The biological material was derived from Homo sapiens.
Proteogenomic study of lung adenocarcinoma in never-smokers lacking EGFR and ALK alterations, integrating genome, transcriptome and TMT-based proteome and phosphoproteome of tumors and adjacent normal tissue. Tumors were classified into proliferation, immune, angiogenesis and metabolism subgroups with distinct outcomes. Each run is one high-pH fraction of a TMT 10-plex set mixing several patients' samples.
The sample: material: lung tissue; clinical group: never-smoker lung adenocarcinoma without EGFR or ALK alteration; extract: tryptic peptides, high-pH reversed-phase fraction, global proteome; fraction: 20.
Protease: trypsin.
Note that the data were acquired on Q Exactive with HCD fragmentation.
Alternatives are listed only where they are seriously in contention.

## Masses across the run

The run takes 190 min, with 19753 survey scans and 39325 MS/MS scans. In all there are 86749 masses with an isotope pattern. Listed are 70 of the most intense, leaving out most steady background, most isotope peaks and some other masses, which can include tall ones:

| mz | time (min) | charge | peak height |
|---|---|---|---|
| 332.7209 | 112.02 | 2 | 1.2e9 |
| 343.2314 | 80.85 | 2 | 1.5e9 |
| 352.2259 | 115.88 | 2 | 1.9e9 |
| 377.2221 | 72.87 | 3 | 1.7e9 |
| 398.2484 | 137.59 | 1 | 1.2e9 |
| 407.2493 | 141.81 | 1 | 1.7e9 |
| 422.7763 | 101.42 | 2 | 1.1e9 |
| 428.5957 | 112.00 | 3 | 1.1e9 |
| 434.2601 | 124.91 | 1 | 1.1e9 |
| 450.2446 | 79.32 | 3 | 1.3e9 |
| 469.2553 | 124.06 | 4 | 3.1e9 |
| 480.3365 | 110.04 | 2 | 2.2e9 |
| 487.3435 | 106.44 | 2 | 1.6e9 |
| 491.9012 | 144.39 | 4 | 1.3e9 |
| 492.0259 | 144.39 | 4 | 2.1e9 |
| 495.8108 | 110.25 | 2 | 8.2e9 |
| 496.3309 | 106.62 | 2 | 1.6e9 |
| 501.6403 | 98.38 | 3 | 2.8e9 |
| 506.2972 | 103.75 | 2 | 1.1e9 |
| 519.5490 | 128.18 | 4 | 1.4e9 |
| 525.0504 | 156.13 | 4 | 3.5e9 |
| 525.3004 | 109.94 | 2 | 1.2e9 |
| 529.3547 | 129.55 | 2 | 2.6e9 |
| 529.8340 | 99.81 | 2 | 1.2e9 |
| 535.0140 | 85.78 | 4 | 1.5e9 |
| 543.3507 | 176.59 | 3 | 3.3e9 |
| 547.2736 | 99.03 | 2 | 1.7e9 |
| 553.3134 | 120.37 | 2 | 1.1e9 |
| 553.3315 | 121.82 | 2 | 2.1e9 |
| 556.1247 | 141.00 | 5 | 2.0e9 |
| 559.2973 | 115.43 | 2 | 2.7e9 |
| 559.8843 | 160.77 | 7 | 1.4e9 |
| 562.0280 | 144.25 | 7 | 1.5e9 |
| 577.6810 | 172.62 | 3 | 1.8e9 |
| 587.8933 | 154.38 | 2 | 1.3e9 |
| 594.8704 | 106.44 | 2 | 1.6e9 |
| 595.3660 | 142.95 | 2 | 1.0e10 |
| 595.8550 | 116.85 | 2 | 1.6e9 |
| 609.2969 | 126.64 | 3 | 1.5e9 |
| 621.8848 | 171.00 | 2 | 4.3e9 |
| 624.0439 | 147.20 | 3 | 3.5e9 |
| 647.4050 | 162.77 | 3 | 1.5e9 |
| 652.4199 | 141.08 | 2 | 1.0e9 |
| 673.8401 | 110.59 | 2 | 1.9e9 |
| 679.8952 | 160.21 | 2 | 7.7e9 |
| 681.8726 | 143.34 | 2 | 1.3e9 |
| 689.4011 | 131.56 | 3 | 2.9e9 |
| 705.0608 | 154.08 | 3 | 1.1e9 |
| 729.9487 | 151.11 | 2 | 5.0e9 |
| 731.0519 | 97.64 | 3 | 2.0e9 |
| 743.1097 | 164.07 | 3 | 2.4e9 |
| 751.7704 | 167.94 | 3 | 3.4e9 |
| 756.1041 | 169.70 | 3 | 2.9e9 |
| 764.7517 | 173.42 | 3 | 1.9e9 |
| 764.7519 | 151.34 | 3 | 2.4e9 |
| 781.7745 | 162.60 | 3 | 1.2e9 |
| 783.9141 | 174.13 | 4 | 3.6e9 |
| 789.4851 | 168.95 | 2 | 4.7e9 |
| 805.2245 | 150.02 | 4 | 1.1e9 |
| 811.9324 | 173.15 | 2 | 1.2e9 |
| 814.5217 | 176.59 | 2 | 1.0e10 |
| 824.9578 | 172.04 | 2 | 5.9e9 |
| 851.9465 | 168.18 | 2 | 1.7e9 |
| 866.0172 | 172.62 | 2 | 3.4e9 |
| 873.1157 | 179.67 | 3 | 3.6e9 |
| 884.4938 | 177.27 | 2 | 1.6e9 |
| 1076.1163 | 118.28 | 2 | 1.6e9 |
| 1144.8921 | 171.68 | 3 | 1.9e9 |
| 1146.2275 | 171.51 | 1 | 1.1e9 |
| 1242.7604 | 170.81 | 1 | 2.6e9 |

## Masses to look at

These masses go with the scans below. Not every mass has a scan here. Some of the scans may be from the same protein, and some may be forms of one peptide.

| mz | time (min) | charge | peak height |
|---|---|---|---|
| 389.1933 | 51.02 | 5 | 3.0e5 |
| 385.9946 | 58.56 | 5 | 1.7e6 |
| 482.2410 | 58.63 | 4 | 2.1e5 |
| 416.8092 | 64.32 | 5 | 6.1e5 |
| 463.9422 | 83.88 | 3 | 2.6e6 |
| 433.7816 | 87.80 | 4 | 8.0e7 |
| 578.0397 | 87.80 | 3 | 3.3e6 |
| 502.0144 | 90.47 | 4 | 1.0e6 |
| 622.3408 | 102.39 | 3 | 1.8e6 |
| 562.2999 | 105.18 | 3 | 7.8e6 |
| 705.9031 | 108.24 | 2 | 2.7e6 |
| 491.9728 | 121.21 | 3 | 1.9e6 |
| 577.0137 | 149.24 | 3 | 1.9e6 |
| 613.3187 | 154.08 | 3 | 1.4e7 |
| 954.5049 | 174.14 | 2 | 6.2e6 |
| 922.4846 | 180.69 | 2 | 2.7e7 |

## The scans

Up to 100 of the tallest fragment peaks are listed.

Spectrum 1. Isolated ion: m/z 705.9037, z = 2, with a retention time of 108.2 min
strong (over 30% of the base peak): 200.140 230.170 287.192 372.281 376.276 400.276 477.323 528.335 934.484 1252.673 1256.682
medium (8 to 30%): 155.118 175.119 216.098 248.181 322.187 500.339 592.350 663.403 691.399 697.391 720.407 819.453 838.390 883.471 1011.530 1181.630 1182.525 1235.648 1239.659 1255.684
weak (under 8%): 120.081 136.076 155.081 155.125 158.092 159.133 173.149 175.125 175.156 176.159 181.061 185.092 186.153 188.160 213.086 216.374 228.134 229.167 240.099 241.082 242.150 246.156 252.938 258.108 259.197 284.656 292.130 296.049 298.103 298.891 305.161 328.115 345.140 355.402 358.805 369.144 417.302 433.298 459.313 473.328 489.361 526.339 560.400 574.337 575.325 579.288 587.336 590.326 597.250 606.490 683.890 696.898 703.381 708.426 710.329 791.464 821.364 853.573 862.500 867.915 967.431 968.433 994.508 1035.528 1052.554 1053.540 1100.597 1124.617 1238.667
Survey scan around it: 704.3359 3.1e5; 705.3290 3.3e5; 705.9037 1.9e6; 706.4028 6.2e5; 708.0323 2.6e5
Possible identities:
- [TMT6plex]-GLQYQDTK[TMT6plex], probability 99%
From: Moesin (MSN, P26038)
What each peak is: 136.08: imm(Y), 230.17: cleaved tag, 242.15: int(LQ), 259.20: a_1, 287.19: b_1, 292.13: int(QY), 345.14: int(QDT), 372.28: a_2, 376.28: y_1, 400.28: b_2, 459.31: y_2-H2O, 477.32: y_2, 500.34: a_3, 528.34: b_3, 574.34: y_3-H2O, 575.33: y_3-NH3, 592.35: y_3, 663.40: a_4, 691.40: b_4, 696.90: p-H2O^2, 697.39: p-NH3^2, 703.38: y_4-NH3, 720.41: y_4, 791.46: a_5, 819.45: b_5, 883.47: y_5, 934.48: b_6, 994.51: y_6-NH3, 1011.53: y_6, 1035.53: b_7, 1124.62: y_7

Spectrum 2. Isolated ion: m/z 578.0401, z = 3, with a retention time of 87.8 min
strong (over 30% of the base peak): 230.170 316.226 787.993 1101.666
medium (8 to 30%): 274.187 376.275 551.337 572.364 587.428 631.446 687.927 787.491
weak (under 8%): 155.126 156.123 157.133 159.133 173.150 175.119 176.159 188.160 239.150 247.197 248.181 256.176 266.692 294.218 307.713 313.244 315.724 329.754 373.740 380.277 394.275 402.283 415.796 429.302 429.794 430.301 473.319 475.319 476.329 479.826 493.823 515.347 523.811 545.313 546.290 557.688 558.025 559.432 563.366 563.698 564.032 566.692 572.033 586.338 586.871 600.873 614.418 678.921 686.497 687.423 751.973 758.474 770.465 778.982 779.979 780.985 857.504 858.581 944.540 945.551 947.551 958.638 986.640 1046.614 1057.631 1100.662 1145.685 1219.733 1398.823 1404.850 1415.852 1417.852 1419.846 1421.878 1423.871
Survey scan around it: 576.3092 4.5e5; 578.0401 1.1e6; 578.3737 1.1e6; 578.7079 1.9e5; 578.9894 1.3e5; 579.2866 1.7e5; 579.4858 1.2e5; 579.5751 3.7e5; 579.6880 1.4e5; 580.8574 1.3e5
Possible identities:
- [TMT6plex]-K[TMT6plex]VTAQDVRK[TMT6plex], probability 99%
From: Moesin (MSN, P26038)
What each peak is: 230.17: cleaved tag, 256.18: int(VR), 266.69: y_2^2, 294.22: b_1^2, 307.71: y_3-NH3^2, 316.23: y_3^2, 373.74: y_4^2, 376.28: y_1, 394.28: b_3^2, 429.79: b_4^2, 493.82: b_5^2, 515.35: y_2-NH3, 523.81: y_7^2, 551.34: b_6^2, 559.43: a_1, 572.03: p-H2O^3, 572.36: p-NH3^3, 587.43: b_1, 600.87: b_7^2, 614.42: y_3-NH3, 631.45: y_3, 678.92: b_8^2, 686.50: b_2, 857.50: y_5-NH3, 858.58: b_4, 958.64: a_5, 986.64: b_5, 1046.61: y_7, 1101.67: b_6, 1145.69: y_8

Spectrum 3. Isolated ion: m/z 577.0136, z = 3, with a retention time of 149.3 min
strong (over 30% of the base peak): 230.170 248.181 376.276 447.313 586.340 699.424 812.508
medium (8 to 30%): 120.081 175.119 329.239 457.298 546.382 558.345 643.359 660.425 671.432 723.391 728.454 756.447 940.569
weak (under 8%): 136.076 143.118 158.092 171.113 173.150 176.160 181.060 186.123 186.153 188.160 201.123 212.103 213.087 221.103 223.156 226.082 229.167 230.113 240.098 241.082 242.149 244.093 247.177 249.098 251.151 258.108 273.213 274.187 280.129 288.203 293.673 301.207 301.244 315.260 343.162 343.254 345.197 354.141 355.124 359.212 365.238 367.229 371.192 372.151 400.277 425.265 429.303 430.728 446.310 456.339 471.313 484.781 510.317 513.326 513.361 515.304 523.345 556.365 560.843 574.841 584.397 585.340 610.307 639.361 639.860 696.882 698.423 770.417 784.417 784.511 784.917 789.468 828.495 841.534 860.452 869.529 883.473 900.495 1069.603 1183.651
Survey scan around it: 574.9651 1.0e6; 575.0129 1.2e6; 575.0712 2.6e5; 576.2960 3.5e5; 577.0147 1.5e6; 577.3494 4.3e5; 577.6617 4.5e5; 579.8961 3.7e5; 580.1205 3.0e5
Possible identities:
- [TMT6plex]-VQELIQENVAK[TMT6plex], probability 99%
From: Myotubularin-related protein 13 (SBF2, Q86WG5)
What each peak is: 143.12: int(VA-CO), 171.11: int(VA), 226.08: int(EN-H2O), 230.11: int(QE-CO), 230.17: cleaved tag, 240.10: int(QE-H2O), 242.15: int(IQ), 244.09: int(EN), 258.11: int(QE), 301.24: a_1, 329.24: b_1, 343.16: int(ENV), 354.14: int(QEN-H2O), 371.19: int(QEL), 372.15: int(QEN), 376.28: y_1, 429.30: a_2, 447.31: y_2, 457.30: b_2, 546.38: y_3, 558.35: a_3, 586.34: b_3, 660.43: y_4, 671.43: a_4, 699.42: b_4, 784.51: a_5, 789.47: y_5, 812.51: b_5, 900.50: y_6-NH3, 940.57: b_6, 1069.60: b_7, 1183.65: b_8

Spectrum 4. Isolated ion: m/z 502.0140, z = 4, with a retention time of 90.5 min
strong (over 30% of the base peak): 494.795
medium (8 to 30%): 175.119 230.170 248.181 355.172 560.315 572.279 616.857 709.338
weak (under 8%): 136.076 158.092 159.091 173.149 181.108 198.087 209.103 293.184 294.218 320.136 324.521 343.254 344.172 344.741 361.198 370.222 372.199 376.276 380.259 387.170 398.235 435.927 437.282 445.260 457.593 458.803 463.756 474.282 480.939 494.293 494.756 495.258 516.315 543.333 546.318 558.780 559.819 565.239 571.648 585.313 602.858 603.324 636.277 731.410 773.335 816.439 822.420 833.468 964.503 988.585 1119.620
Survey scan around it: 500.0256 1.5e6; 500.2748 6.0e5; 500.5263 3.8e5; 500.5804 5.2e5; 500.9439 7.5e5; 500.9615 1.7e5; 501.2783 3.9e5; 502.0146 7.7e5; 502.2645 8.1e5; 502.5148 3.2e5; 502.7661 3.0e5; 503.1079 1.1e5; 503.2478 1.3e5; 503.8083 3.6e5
Possible identities:
- [TMT6plex]-K[TMT6plex]TANDMIHAENM[Oxidation]R, probability 99%
From: Moesin (MSN, P26038)
What each peak is: 158.09: y_1-NH3, 175.12: y_1, 181.11: int(HA-CO), 209.10: int(HA), 230.17: cleaved tag, 294.22: b_1^2, 344.74: b_2^2, 355.17: y_6-CH4SO^2, 372.20: y_3-CH4SO, 380.26: b_3^2, 387.17: y_6^2, 437.28: b_4^2, 480.94: b_9^3, 494.80: b_5^2, 560.32: b_6^2, 565.24: y_4, 572.28: y_5-CH4SO, 616.86: b_7^2, 636.28: y_5, 709.34: y_6-CH4SO, 773.34: y_6, 822.42: y_7-CH4SO, 988.59: b_5, 1119.62: b_6

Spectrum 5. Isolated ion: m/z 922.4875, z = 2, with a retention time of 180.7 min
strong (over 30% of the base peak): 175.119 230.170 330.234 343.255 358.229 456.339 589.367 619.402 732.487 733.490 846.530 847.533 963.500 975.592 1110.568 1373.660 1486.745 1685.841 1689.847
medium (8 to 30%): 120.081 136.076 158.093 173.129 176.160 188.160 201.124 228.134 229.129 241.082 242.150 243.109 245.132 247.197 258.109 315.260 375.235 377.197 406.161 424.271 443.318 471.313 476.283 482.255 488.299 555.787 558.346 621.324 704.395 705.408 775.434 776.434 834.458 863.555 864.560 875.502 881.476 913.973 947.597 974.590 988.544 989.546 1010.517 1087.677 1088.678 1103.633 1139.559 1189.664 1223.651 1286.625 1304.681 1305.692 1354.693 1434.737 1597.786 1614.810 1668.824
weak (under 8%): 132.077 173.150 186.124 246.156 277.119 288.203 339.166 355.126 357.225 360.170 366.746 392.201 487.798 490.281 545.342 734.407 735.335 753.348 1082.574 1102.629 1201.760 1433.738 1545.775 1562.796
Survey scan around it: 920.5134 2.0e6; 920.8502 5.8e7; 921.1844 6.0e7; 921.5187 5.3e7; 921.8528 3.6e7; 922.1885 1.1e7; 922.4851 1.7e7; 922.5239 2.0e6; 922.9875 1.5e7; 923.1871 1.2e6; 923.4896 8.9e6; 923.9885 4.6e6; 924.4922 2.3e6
Possible identities:
- [TMT6plex]-QLSFEEFIMLMAR, probability 99%
From: Protein S100-A9 (S100A9, P06702)
What each peak is: 120.08: imm(F), 158.09: y_1-NH3, 175.12: y_1, 229.13: y_2-NH3, 230.17: cleaved tag, 246.16: y_2, 330.23: a_1, 358.23: b_1, 360.17: y_3-NH3, 377.20: y_3, 392.20: int(FIM), 406.16: int(FEE), 443.32: a_2, 471.31: b_2, 490.28: y_4, 558.35: b_3, 621.32: y_5, 705.41: b_4, 734.41: y_6, 834.46: b_5, 881.48: y_7, 913.97: p-NH3^2, 963.50: b_6, 1010.52: y_8, 1082.57: a_7, 1110.57: b_7, 1139.56: y_9, 1223.65: b_8, 1286.63: y_10, 1354.69: b_9, 1373.66: y_11, 1486.75: y_12

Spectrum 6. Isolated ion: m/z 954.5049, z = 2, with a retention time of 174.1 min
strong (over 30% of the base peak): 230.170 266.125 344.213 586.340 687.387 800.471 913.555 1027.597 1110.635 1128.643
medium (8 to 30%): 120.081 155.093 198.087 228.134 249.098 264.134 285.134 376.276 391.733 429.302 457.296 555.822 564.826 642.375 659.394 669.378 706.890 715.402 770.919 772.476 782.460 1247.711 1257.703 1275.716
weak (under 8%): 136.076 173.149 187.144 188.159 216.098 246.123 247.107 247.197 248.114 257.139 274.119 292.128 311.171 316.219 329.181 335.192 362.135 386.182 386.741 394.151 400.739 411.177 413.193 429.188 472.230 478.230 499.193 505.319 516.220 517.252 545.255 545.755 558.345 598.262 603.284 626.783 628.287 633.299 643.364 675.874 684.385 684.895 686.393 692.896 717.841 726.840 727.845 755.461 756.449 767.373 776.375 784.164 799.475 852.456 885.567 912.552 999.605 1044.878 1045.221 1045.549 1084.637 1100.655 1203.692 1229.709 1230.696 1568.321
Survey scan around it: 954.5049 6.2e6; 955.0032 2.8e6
Possible identities:
- [TMT6plex]-NIETIINTFHQYSV, probability 99%
From: Protein S100-A9 (S100A9, P06702)
What each peak is: 120.08: imm(F), 136.08: imm(Y), 198.09: int(NT-H2O), 216.10: int(NT), 228.13: int(IN), 230.17: cleaved tag, 257.14: int(FH-CO), 264.13: int(QY-CO), 266.13: int(HQ), 285.13: int(FH), 292.13: int(QY), 311.17: int(INT-H2O), 316.22: a_1, 329.18: int(INT), 344.21: b_1, 386.18: int(TFH), 413.19: int(FHQ), 429.19: int(HQY), 429.30: a_2, 457.30: b_2, 478.23: y_4-H2O, 516.22: int(HQYS), 558.35: a_3, 586.34: b_3, 633.30: y_5, 659.39: a_4, 669.38: b_4-H2O, 687.39: b_4, 706.89: b_10^2, 717.84: y_12-NH3^2, 770.92: b_11^2, 772.48: a_5, 782.46: b_5-H2O, 800.47: b_5, 852.46: b_12^2, 913.56: b_6, 999.61: a_7, 1027.60: b_7, 1100.66: a_8, 1110.64: b_8-H2O, 1128.64: b_8, 1247.71: a_9, 1257.70: b_9-H2O, 1275.72: b_9

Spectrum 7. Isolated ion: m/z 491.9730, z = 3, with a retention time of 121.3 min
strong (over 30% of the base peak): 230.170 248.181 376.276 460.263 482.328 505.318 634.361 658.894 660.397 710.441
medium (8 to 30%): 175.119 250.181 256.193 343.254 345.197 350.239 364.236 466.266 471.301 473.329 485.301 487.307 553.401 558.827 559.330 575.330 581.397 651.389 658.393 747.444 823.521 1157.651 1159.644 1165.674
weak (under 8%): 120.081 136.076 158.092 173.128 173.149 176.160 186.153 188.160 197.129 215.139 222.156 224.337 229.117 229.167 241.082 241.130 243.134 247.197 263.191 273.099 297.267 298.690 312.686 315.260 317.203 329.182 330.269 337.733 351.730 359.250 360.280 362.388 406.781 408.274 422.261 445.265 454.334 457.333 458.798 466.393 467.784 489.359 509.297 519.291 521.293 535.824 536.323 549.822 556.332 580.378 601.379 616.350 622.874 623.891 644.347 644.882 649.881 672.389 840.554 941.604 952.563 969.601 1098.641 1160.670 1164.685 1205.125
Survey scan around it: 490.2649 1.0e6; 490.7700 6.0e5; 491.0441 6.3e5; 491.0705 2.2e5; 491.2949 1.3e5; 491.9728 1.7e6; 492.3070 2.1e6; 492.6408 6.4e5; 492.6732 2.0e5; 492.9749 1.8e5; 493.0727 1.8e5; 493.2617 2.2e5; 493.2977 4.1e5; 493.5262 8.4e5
Possible identities:
- [TMT6plex]-LRVELEEK[TMT6plex], probability 99%
From: E1A-binding protein p400 (EP400, Q96L91)
What each peak is: 230.17: cleaved tag, 250.18: b_2^2, 315.26: a_1, 343.25: b_1, 359.25: y_1-NH3, 364.24: b_4^2, 376.28: y_1, 482.33: b_2-NH3, 485.30: b_6^2, 487.31: y_2-H2O, 505.32: y_2, 549.82: b_7^2, 581.40: b_3-NH3, 616.35: y_3-H2O, 634.36: y_3, 710.44: b_4-NH3, 747.44: y_4, 823.52: b_5-NH3, 840.55: b_5, 941.60: a_6, 952.56: b_6-NH3, 969.60: b_6, 1098.64: b_7

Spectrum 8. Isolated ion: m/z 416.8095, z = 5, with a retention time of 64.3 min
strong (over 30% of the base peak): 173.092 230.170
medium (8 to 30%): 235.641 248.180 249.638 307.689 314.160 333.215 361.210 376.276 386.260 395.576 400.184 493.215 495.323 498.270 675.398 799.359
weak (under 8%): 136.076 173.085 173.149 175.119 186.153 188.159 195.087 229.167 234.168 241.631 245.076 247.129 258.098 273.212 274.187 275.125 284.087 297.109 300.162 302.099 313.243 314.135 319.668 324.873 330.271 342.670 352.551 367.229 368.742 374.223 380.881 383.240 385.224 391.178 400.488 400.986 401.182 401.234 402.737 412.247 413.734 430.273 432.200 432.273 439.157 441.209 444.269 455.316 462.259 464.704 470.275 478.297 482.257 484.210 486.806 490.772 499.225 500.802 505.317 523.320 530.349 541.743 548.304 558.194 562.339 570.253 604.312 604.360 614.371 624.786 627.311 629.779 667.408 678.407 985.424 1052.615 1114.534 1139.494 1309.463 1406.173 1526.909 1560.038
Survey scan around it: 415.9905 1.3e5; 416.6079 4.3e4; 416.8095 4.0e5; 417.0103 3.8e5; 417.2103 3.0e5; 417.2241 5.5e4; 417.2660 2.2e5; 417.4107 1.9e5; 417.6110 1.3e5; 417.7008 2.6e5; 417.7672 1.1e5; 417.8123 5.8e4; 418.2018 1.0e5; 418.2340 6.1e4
Possible identities:
- [TMT6plex]-MHEGDEGPGHHHK[TMT6plex]PG, probability 99%
From: Protein S100-A9 (S100A9, P06702)
What each peak is: 173.09: y_2, 230.17: cleaved tag, 249.64: b_2^2, 284.09: int(EGD-H2O), 302.10: int(EGD), 314.16: b_3^2, 333.22: a_1, 342.67: b_4^2, 361.21: b_1, 391.18: b_5-H2O^2, 400.18: b_5^2, 402.74: y_5^2, 439.16: int(HEGD), 464.70: b_6^2, 470.28: a_2, 484.21: b_7-H2O^2, 493.22: b_7^2, 498.27: b_2, 530.35: y_3, 541.74: b_8^2, 548.30: y_8^2, 570.25: b_9^2, 627.31: b_3, 629.78: b_10-H2O^2, 667.41: y_4, 799.36: b_5, 985.42: b_7, 1139.49: b_9

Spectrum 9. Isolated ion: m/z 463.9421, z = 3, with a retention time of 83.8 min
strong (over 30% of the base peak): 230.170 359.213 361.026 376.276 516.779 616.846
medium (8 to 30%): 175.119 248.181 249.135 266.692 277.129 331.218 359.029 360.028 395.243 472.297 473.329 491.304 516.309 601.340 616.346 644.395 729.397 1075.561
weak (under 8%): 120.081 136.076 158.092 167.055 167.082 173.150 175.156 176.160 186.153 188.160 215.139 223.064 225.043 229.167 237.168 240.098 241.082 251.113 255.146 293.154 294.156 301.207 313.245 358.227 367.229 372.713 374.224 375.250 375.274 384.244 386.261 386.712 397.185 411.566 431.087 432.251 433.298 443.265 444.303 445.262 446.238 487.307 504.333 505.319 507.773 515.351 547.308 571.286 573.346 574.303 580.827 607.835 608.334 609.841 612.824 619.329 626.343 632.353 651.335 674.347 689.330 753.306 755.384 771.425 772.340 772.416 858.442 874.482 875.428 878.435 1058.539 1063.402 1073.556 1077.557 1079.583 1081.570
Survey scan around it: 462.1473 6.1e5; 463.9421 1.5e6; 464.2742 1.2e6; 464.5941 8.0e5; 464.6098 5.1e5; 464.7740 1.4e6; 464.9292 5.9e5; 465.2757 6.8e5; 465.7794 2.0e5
Possible identities:
- [TMT6plex]-ELEQERK[TMT6plex], probability 98%
From: Moesin (MSN, P26038) (or a close relative)
What each peak is: 230.17: cleaved tag, 266.69: y_2^2, 359.21: b_1, 376.28: y_1, 395.24: y_4^2, 444.30: a_2, 472.30: b_2, 507.77: b_6^2, 515.35: y_2-NH3, 516.31: y_6^2, 573.35: a_3, 601.34: b_3, 644.40: y_3-NH3, 729.40: b_4, 858.44: b_5

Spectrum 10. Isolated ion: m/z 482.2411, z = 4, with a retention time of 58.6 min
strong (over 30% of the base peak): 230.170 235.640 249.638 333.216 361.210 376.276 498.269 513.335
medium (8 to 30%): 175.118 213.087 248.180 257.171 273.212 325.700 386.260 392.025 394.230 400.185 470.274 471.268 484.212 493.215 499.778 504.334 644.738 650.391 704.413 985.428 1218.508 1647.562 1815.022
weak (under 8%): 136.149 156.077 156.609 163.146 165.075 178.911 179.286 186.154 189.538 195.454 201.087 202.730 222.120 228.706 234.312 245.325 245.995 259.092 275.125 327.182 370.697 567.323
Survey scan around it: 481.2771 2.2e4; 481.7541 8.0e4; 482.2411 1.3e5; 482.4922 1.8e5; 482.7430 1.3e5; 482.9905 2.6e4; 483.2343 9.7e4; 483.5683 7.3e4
Against scan 8, this peptide measures about 154.08 Da lighter. The peaks in common include that scan's b_1, b_2, b_2^2, b_5^2, b_7 and b_7^2. Moved by the same mass, divided by the ion's charge: scan 8's y_3 to 376.28 (y_1 here), y_4 to 513.34 (y_2 here), y_5^2 to 325.70 (y_3^2 here), y_8^2 to 471.27 (y_6^2 here).
Possible identities:
- [TMT6plex]-MHEGDEGPGHHHK[TMT6plex], probability 99%
From: Protein S100-A9 (S100A9, P06702)
What each peak is: 230.17: cleaved tag, 249.64: b_2^2, 257.17: y_2^2, 275.13: int(HH), 325.70: y_3^2, 333.22: a_1, 361.21: b_1, 376.28: y_1, 394.23: y_4^2, 400.19: b_5^2, 470.27: a_2, 471.27: y_6^2, 484.21: b_7-H2O^2, 493.22: b_7^2, 498.27: b_2, 499.78: y_7^2, 513.34: y_2, 650.39: y_3, 985.43: b_7

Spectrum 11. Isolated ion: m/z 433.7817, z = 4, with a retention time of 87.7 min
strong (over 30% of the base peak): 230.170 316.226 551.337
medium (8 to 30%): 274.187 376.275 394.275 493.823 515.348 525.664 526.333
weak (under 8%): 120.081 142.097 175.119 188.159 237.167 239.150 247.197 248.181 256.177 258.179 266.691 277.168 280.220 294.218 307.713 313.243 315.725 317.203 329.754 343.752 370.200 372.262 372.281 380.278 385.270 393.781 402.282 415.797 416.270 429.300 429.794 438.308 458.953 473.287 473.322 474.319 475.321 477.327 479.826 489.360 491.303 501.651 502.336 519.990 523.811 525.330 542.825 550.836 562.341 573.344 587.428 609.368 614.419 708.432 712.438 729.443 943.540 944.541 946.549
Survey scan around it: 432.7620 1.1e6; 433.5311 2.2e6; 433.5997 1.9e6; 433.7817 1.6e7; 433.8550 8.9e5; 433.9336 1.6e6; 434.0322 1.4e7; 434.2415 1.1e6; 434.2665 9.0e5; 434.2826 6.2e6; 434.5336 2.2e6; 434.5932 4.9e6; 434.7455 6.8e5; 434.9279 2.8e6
Same neutral mass as scan 2, in a different charge state and at about the same time. Shared peaks include that scan's b_3^2, b_4^2, b_5^2, b_6^2, y_1, y_2^2, y_3^2 and y_7^2.
Possible identities:
- [TMT6plex]-K[TMT6plex]VTAQDVRK[TMT6plex], probability 99%
From: Moesin (MSN, P26038)
What each peak is: 230.17: cleaved tag, 256.18: int(VR), 258.18: y_2-NH3^2, 266.69: y_2^2, 294.22: b_1^2, 307.71: y_3-NH3^2, 316.23: y_3^2, 343.75: b_2^2, 376.28: y_1, 385.27: b_3-H2O^2, 394.28: b_3^2, 429.79: b_4^2, 473.29: y_6^2, 493.82: b_5^2, 515.35: y_2-NH3, 523.81: y_7^2, 542.83: b_6-NH3^2, 551.34: b_6^2, 573.34: y_8^2, 587.43: b_1, 614.42: y_3-NH3, 729.44: y_4-NH3

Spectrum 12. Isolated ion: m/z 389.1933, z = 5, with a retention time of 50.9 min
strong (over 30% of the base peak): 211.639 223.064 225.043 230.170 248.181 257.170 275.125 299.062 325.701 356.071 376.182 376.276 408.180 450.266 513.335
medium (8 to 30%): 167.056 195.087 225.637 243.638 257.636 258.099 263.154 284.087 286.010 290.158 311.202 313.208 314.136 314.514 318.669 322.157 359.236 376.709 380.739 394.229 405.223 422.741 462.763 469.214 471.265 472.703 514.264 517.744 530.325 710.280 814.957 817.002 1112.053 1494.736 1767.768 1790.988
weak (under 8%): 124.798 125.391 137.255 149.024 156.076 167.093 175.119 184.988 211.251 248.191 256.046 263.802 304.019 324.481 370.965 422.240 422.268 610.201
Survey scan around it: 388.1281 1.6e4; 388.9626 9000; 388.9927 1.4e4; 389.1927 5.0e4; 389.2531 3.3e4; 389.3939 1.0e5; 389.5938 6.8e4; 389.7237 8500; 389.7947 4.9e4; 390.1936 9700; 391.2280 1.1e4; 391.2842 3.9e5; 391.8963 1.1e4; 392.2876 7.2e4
Against scan 10, the neutral mass is about 15.99 Da heavier. Recurring here: that scan's y_1, y_2, y_2^2, y_3^2, y_4^2 and y_6^2. Shifted by that mass, divided by the ion's charge: that scan's b_2 to 514.26, b_2^2 to 257.64, b_5^2 to 408.18.
Possible identities:
- [TMT6plex]-M[Oxidation]HEGDEGPGHHHK[TMT6plex], probability 99%
From: Protein S100-A9 (S100A9, P06702)
What each peak is: 230.17: cleaved tag, 257.17: y_2^2, 257.64: b_2^2, 263.15: y_4^3, 314.51: y_6^3, 322.16: b_3^2, 325.70: y_3^2, 376.28: y_1, 394.23: y_4^2, 408.18: b_5^2, 422.74: y_5^2, 450.27: b_2-CH4SO, 471.27: y_6^2, 472.70: b_6^2, 513.34: y_2, 514.26: b_2

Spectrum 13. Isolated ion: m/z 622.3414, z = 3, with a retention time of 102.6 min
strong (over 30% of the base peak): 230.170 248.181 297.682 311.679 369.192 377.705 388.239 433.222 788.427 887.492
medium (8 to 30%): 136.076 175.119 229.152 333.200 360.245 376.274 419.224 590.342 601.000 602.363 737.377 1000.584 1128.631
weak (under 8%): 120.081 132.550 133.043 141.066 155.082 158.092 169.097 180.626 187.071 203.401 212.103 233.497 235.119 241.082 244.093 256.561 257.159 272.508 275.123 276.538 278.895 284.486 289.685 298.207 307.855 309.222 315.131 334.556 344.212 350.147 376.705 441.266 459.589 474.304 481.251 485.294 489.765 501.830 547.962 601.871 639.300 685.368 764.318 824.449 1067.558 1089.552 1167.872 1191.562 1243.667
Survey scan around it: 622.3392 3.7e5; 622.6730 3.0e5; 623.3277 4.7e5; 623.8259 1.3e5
Possible identities:
- [TMT6plex]-GTPHDQLVGEQTVVR, probability 99%
From: Myotubularin-related protein 13 (SBF2, Q86WG5)
What each peak is: 158.09: y_1-NH3, 175.12: y_1, 187.07: int(GE), 230.17: cleaved tag, 235.12: int(PH), 244.09: int(DQ), 257.16: y_2-NH3, 311.68: b_4^2, 315.13: int(GEQ), 350.15: int(PHD), 360.25: a_2, 369.19: b_5^2, 388.24: b_2, 433.22: b_6^2, 474.30: y_4, 481.25: b_7-NH3^2, 485.29: b_3, 489.77: b_7^2, 602.36: y_5, 737.38: b_5, 788.43: y_7, 887.49: y_8, 1000.58: y_9, 1128.63: y_10, 1243.67: y_11

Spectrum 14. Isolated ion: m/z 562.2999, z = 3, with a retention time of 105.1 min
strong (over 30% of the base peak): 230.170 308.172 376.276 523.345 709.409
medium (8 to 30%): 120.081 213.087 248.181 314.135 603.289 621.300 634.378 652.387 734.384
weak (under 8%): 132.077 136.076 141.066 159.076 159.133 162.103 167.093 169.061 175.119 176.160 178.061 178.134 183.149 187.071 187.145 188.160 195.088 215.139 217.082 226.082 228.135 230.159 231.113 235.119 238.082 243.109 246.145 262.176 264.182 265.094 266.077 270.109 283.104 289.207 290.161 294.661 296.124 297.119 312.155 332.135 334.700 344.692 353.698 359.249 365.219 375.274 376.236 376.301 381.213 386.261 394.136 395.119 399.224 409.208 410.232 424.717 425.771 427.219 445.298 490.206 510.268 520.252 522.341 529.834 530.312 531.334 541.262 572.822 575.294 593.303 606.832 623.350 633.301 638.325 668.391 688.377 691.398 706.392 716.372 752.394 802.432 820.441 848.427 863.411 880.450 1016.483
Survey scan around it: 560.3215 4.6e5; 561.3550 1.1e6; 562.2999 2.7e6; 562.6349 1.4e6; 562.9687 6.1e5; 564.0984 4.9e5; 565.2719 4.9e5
Possible identities:
- LGHPDTLNQGEFK[TMT6plex], probability 99%
From: Protein S100-A9 (S100A9, P06702)
What each peak is: 120.08: imm(F), 159.08: int(GE-CO), 167.09: int(GH-CO), 169.06: int(GE-H2O), 187.07: int(GE), 187.15: int(TL-CO), 195.09: int(GH), 213.09: int(PD), 215.14: int(TL), 217.08: int(DT), 228.14: int(LN), 230.17: cleaved tag, 235.12: int(HP), 243.11: int(NQ), 262.18: y_2^2, 290.16: b_3-H2O, 296.12: int(PDT-H2O), 308.17: b_3, 314.14: int(PDT), 359.25: y_1-NH3, 376.28: y_1, 410.23: y_5-H2O^2, 424.72: b_8^2, 427.22: int(PDTL), 520.25: b_5, 523.35: y_2, 541.26: int(PDTLN), 593.30: a_6, 603.29: b_6-H2O, 621.30: b_6, 634.38: y_3-H2O, 652.39: y_3, 691.40: y_4-H2O, 706.39: a_7, 709.41: y_4, 716.37: b_7-H2O, 734.38: b_7, 820.44: y_5-NH3, 848.43: b_8, 1016.48: b_10-NH3

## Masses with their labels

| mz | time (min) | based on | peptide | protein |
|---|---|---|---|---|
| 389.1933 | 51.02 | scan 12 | [TMT6plex]-M[Oxidation]HEGDEGPGHHHK[TMT6plex] | S100A9 |
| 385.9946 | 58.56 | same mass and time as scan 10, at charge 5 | [TMT6plex]-MHEGDEGPGHHHK[TMT6plex] | S100A9 |
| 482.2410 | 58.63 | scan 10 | [TMT6plex]-MHEGDEGPGHHHK[TMT6plex] | S100A9 |
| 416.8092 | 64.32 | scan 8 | [TMT6plex]-MHEGDEGPGHHHK[TMT6plex]PG | S100A9 |
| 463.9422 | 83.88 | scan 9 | [TMT6plex]-ELEQERK[TMT6plex] | MSN (or a close relative) |
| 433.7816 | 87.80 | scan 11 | [TMT6plex]-K[TMT6plex]VTAQDVRK[TMT6plex] | MSN |
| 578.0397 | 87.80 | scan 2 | [TMT6plex]-K[TMT6plex]VTAQDVRK[TMT6plex] | MSN |
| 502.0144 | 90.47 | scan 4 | [TMT6plex]-K[TMT6plex]TANDMIHAENM[Oxidation]R | MSN |
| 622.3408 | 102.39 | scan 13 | [TMT6plex]-GTPHDQLVGEQTVVR | SBF2 |
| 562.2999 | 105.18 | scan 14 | LGHPDTLNQGEFK[TMT6plex] | S100A9 |
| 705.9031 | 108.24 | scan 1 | [TMT6plex]-GLQYQDTK[TMT6plex] | MSN |
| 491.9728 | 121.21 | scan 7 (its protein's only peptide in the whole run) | [TMT6plex]-LRVELEEK[TMT6plex] | EP400 (rests on one peptide) |
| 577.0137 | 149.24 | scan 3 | [TMT6plex]-VQELIQENVAK[TMT6plex] | SBF2 |
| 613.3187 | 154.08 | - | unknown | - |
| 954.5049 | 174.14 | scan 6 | [TMT6plex]-NIETIINTFHQYSV | S100A9 |
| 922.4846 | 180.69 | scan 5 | [TMT6plex]-QLSFEEFIMLMAR | S100A9 |

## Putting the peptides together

- Scans 1, 2, 4, 9 and 11: 4 peptides of Moesin (MSN, P26038). These scans cover residues 46-53, 64-72, 374-380 and 538-550 of its 577 residues. 1 of the peptides could also come from a close relative.
- Scans 3 and 13: 2 peptides of Myotubularin-related protein 13 (SBF2, Q86WG5). These scans cover residues 501-511 and 929-943 of its 1849 residues.
- Scans 5, 6, 8, 10, 12 and 14: 5 peptides of Protein S100-A9 (S100A9, P06702). These scans cover residues 11-24, 26-38, 73-85 and 94-108 of its 114 residues.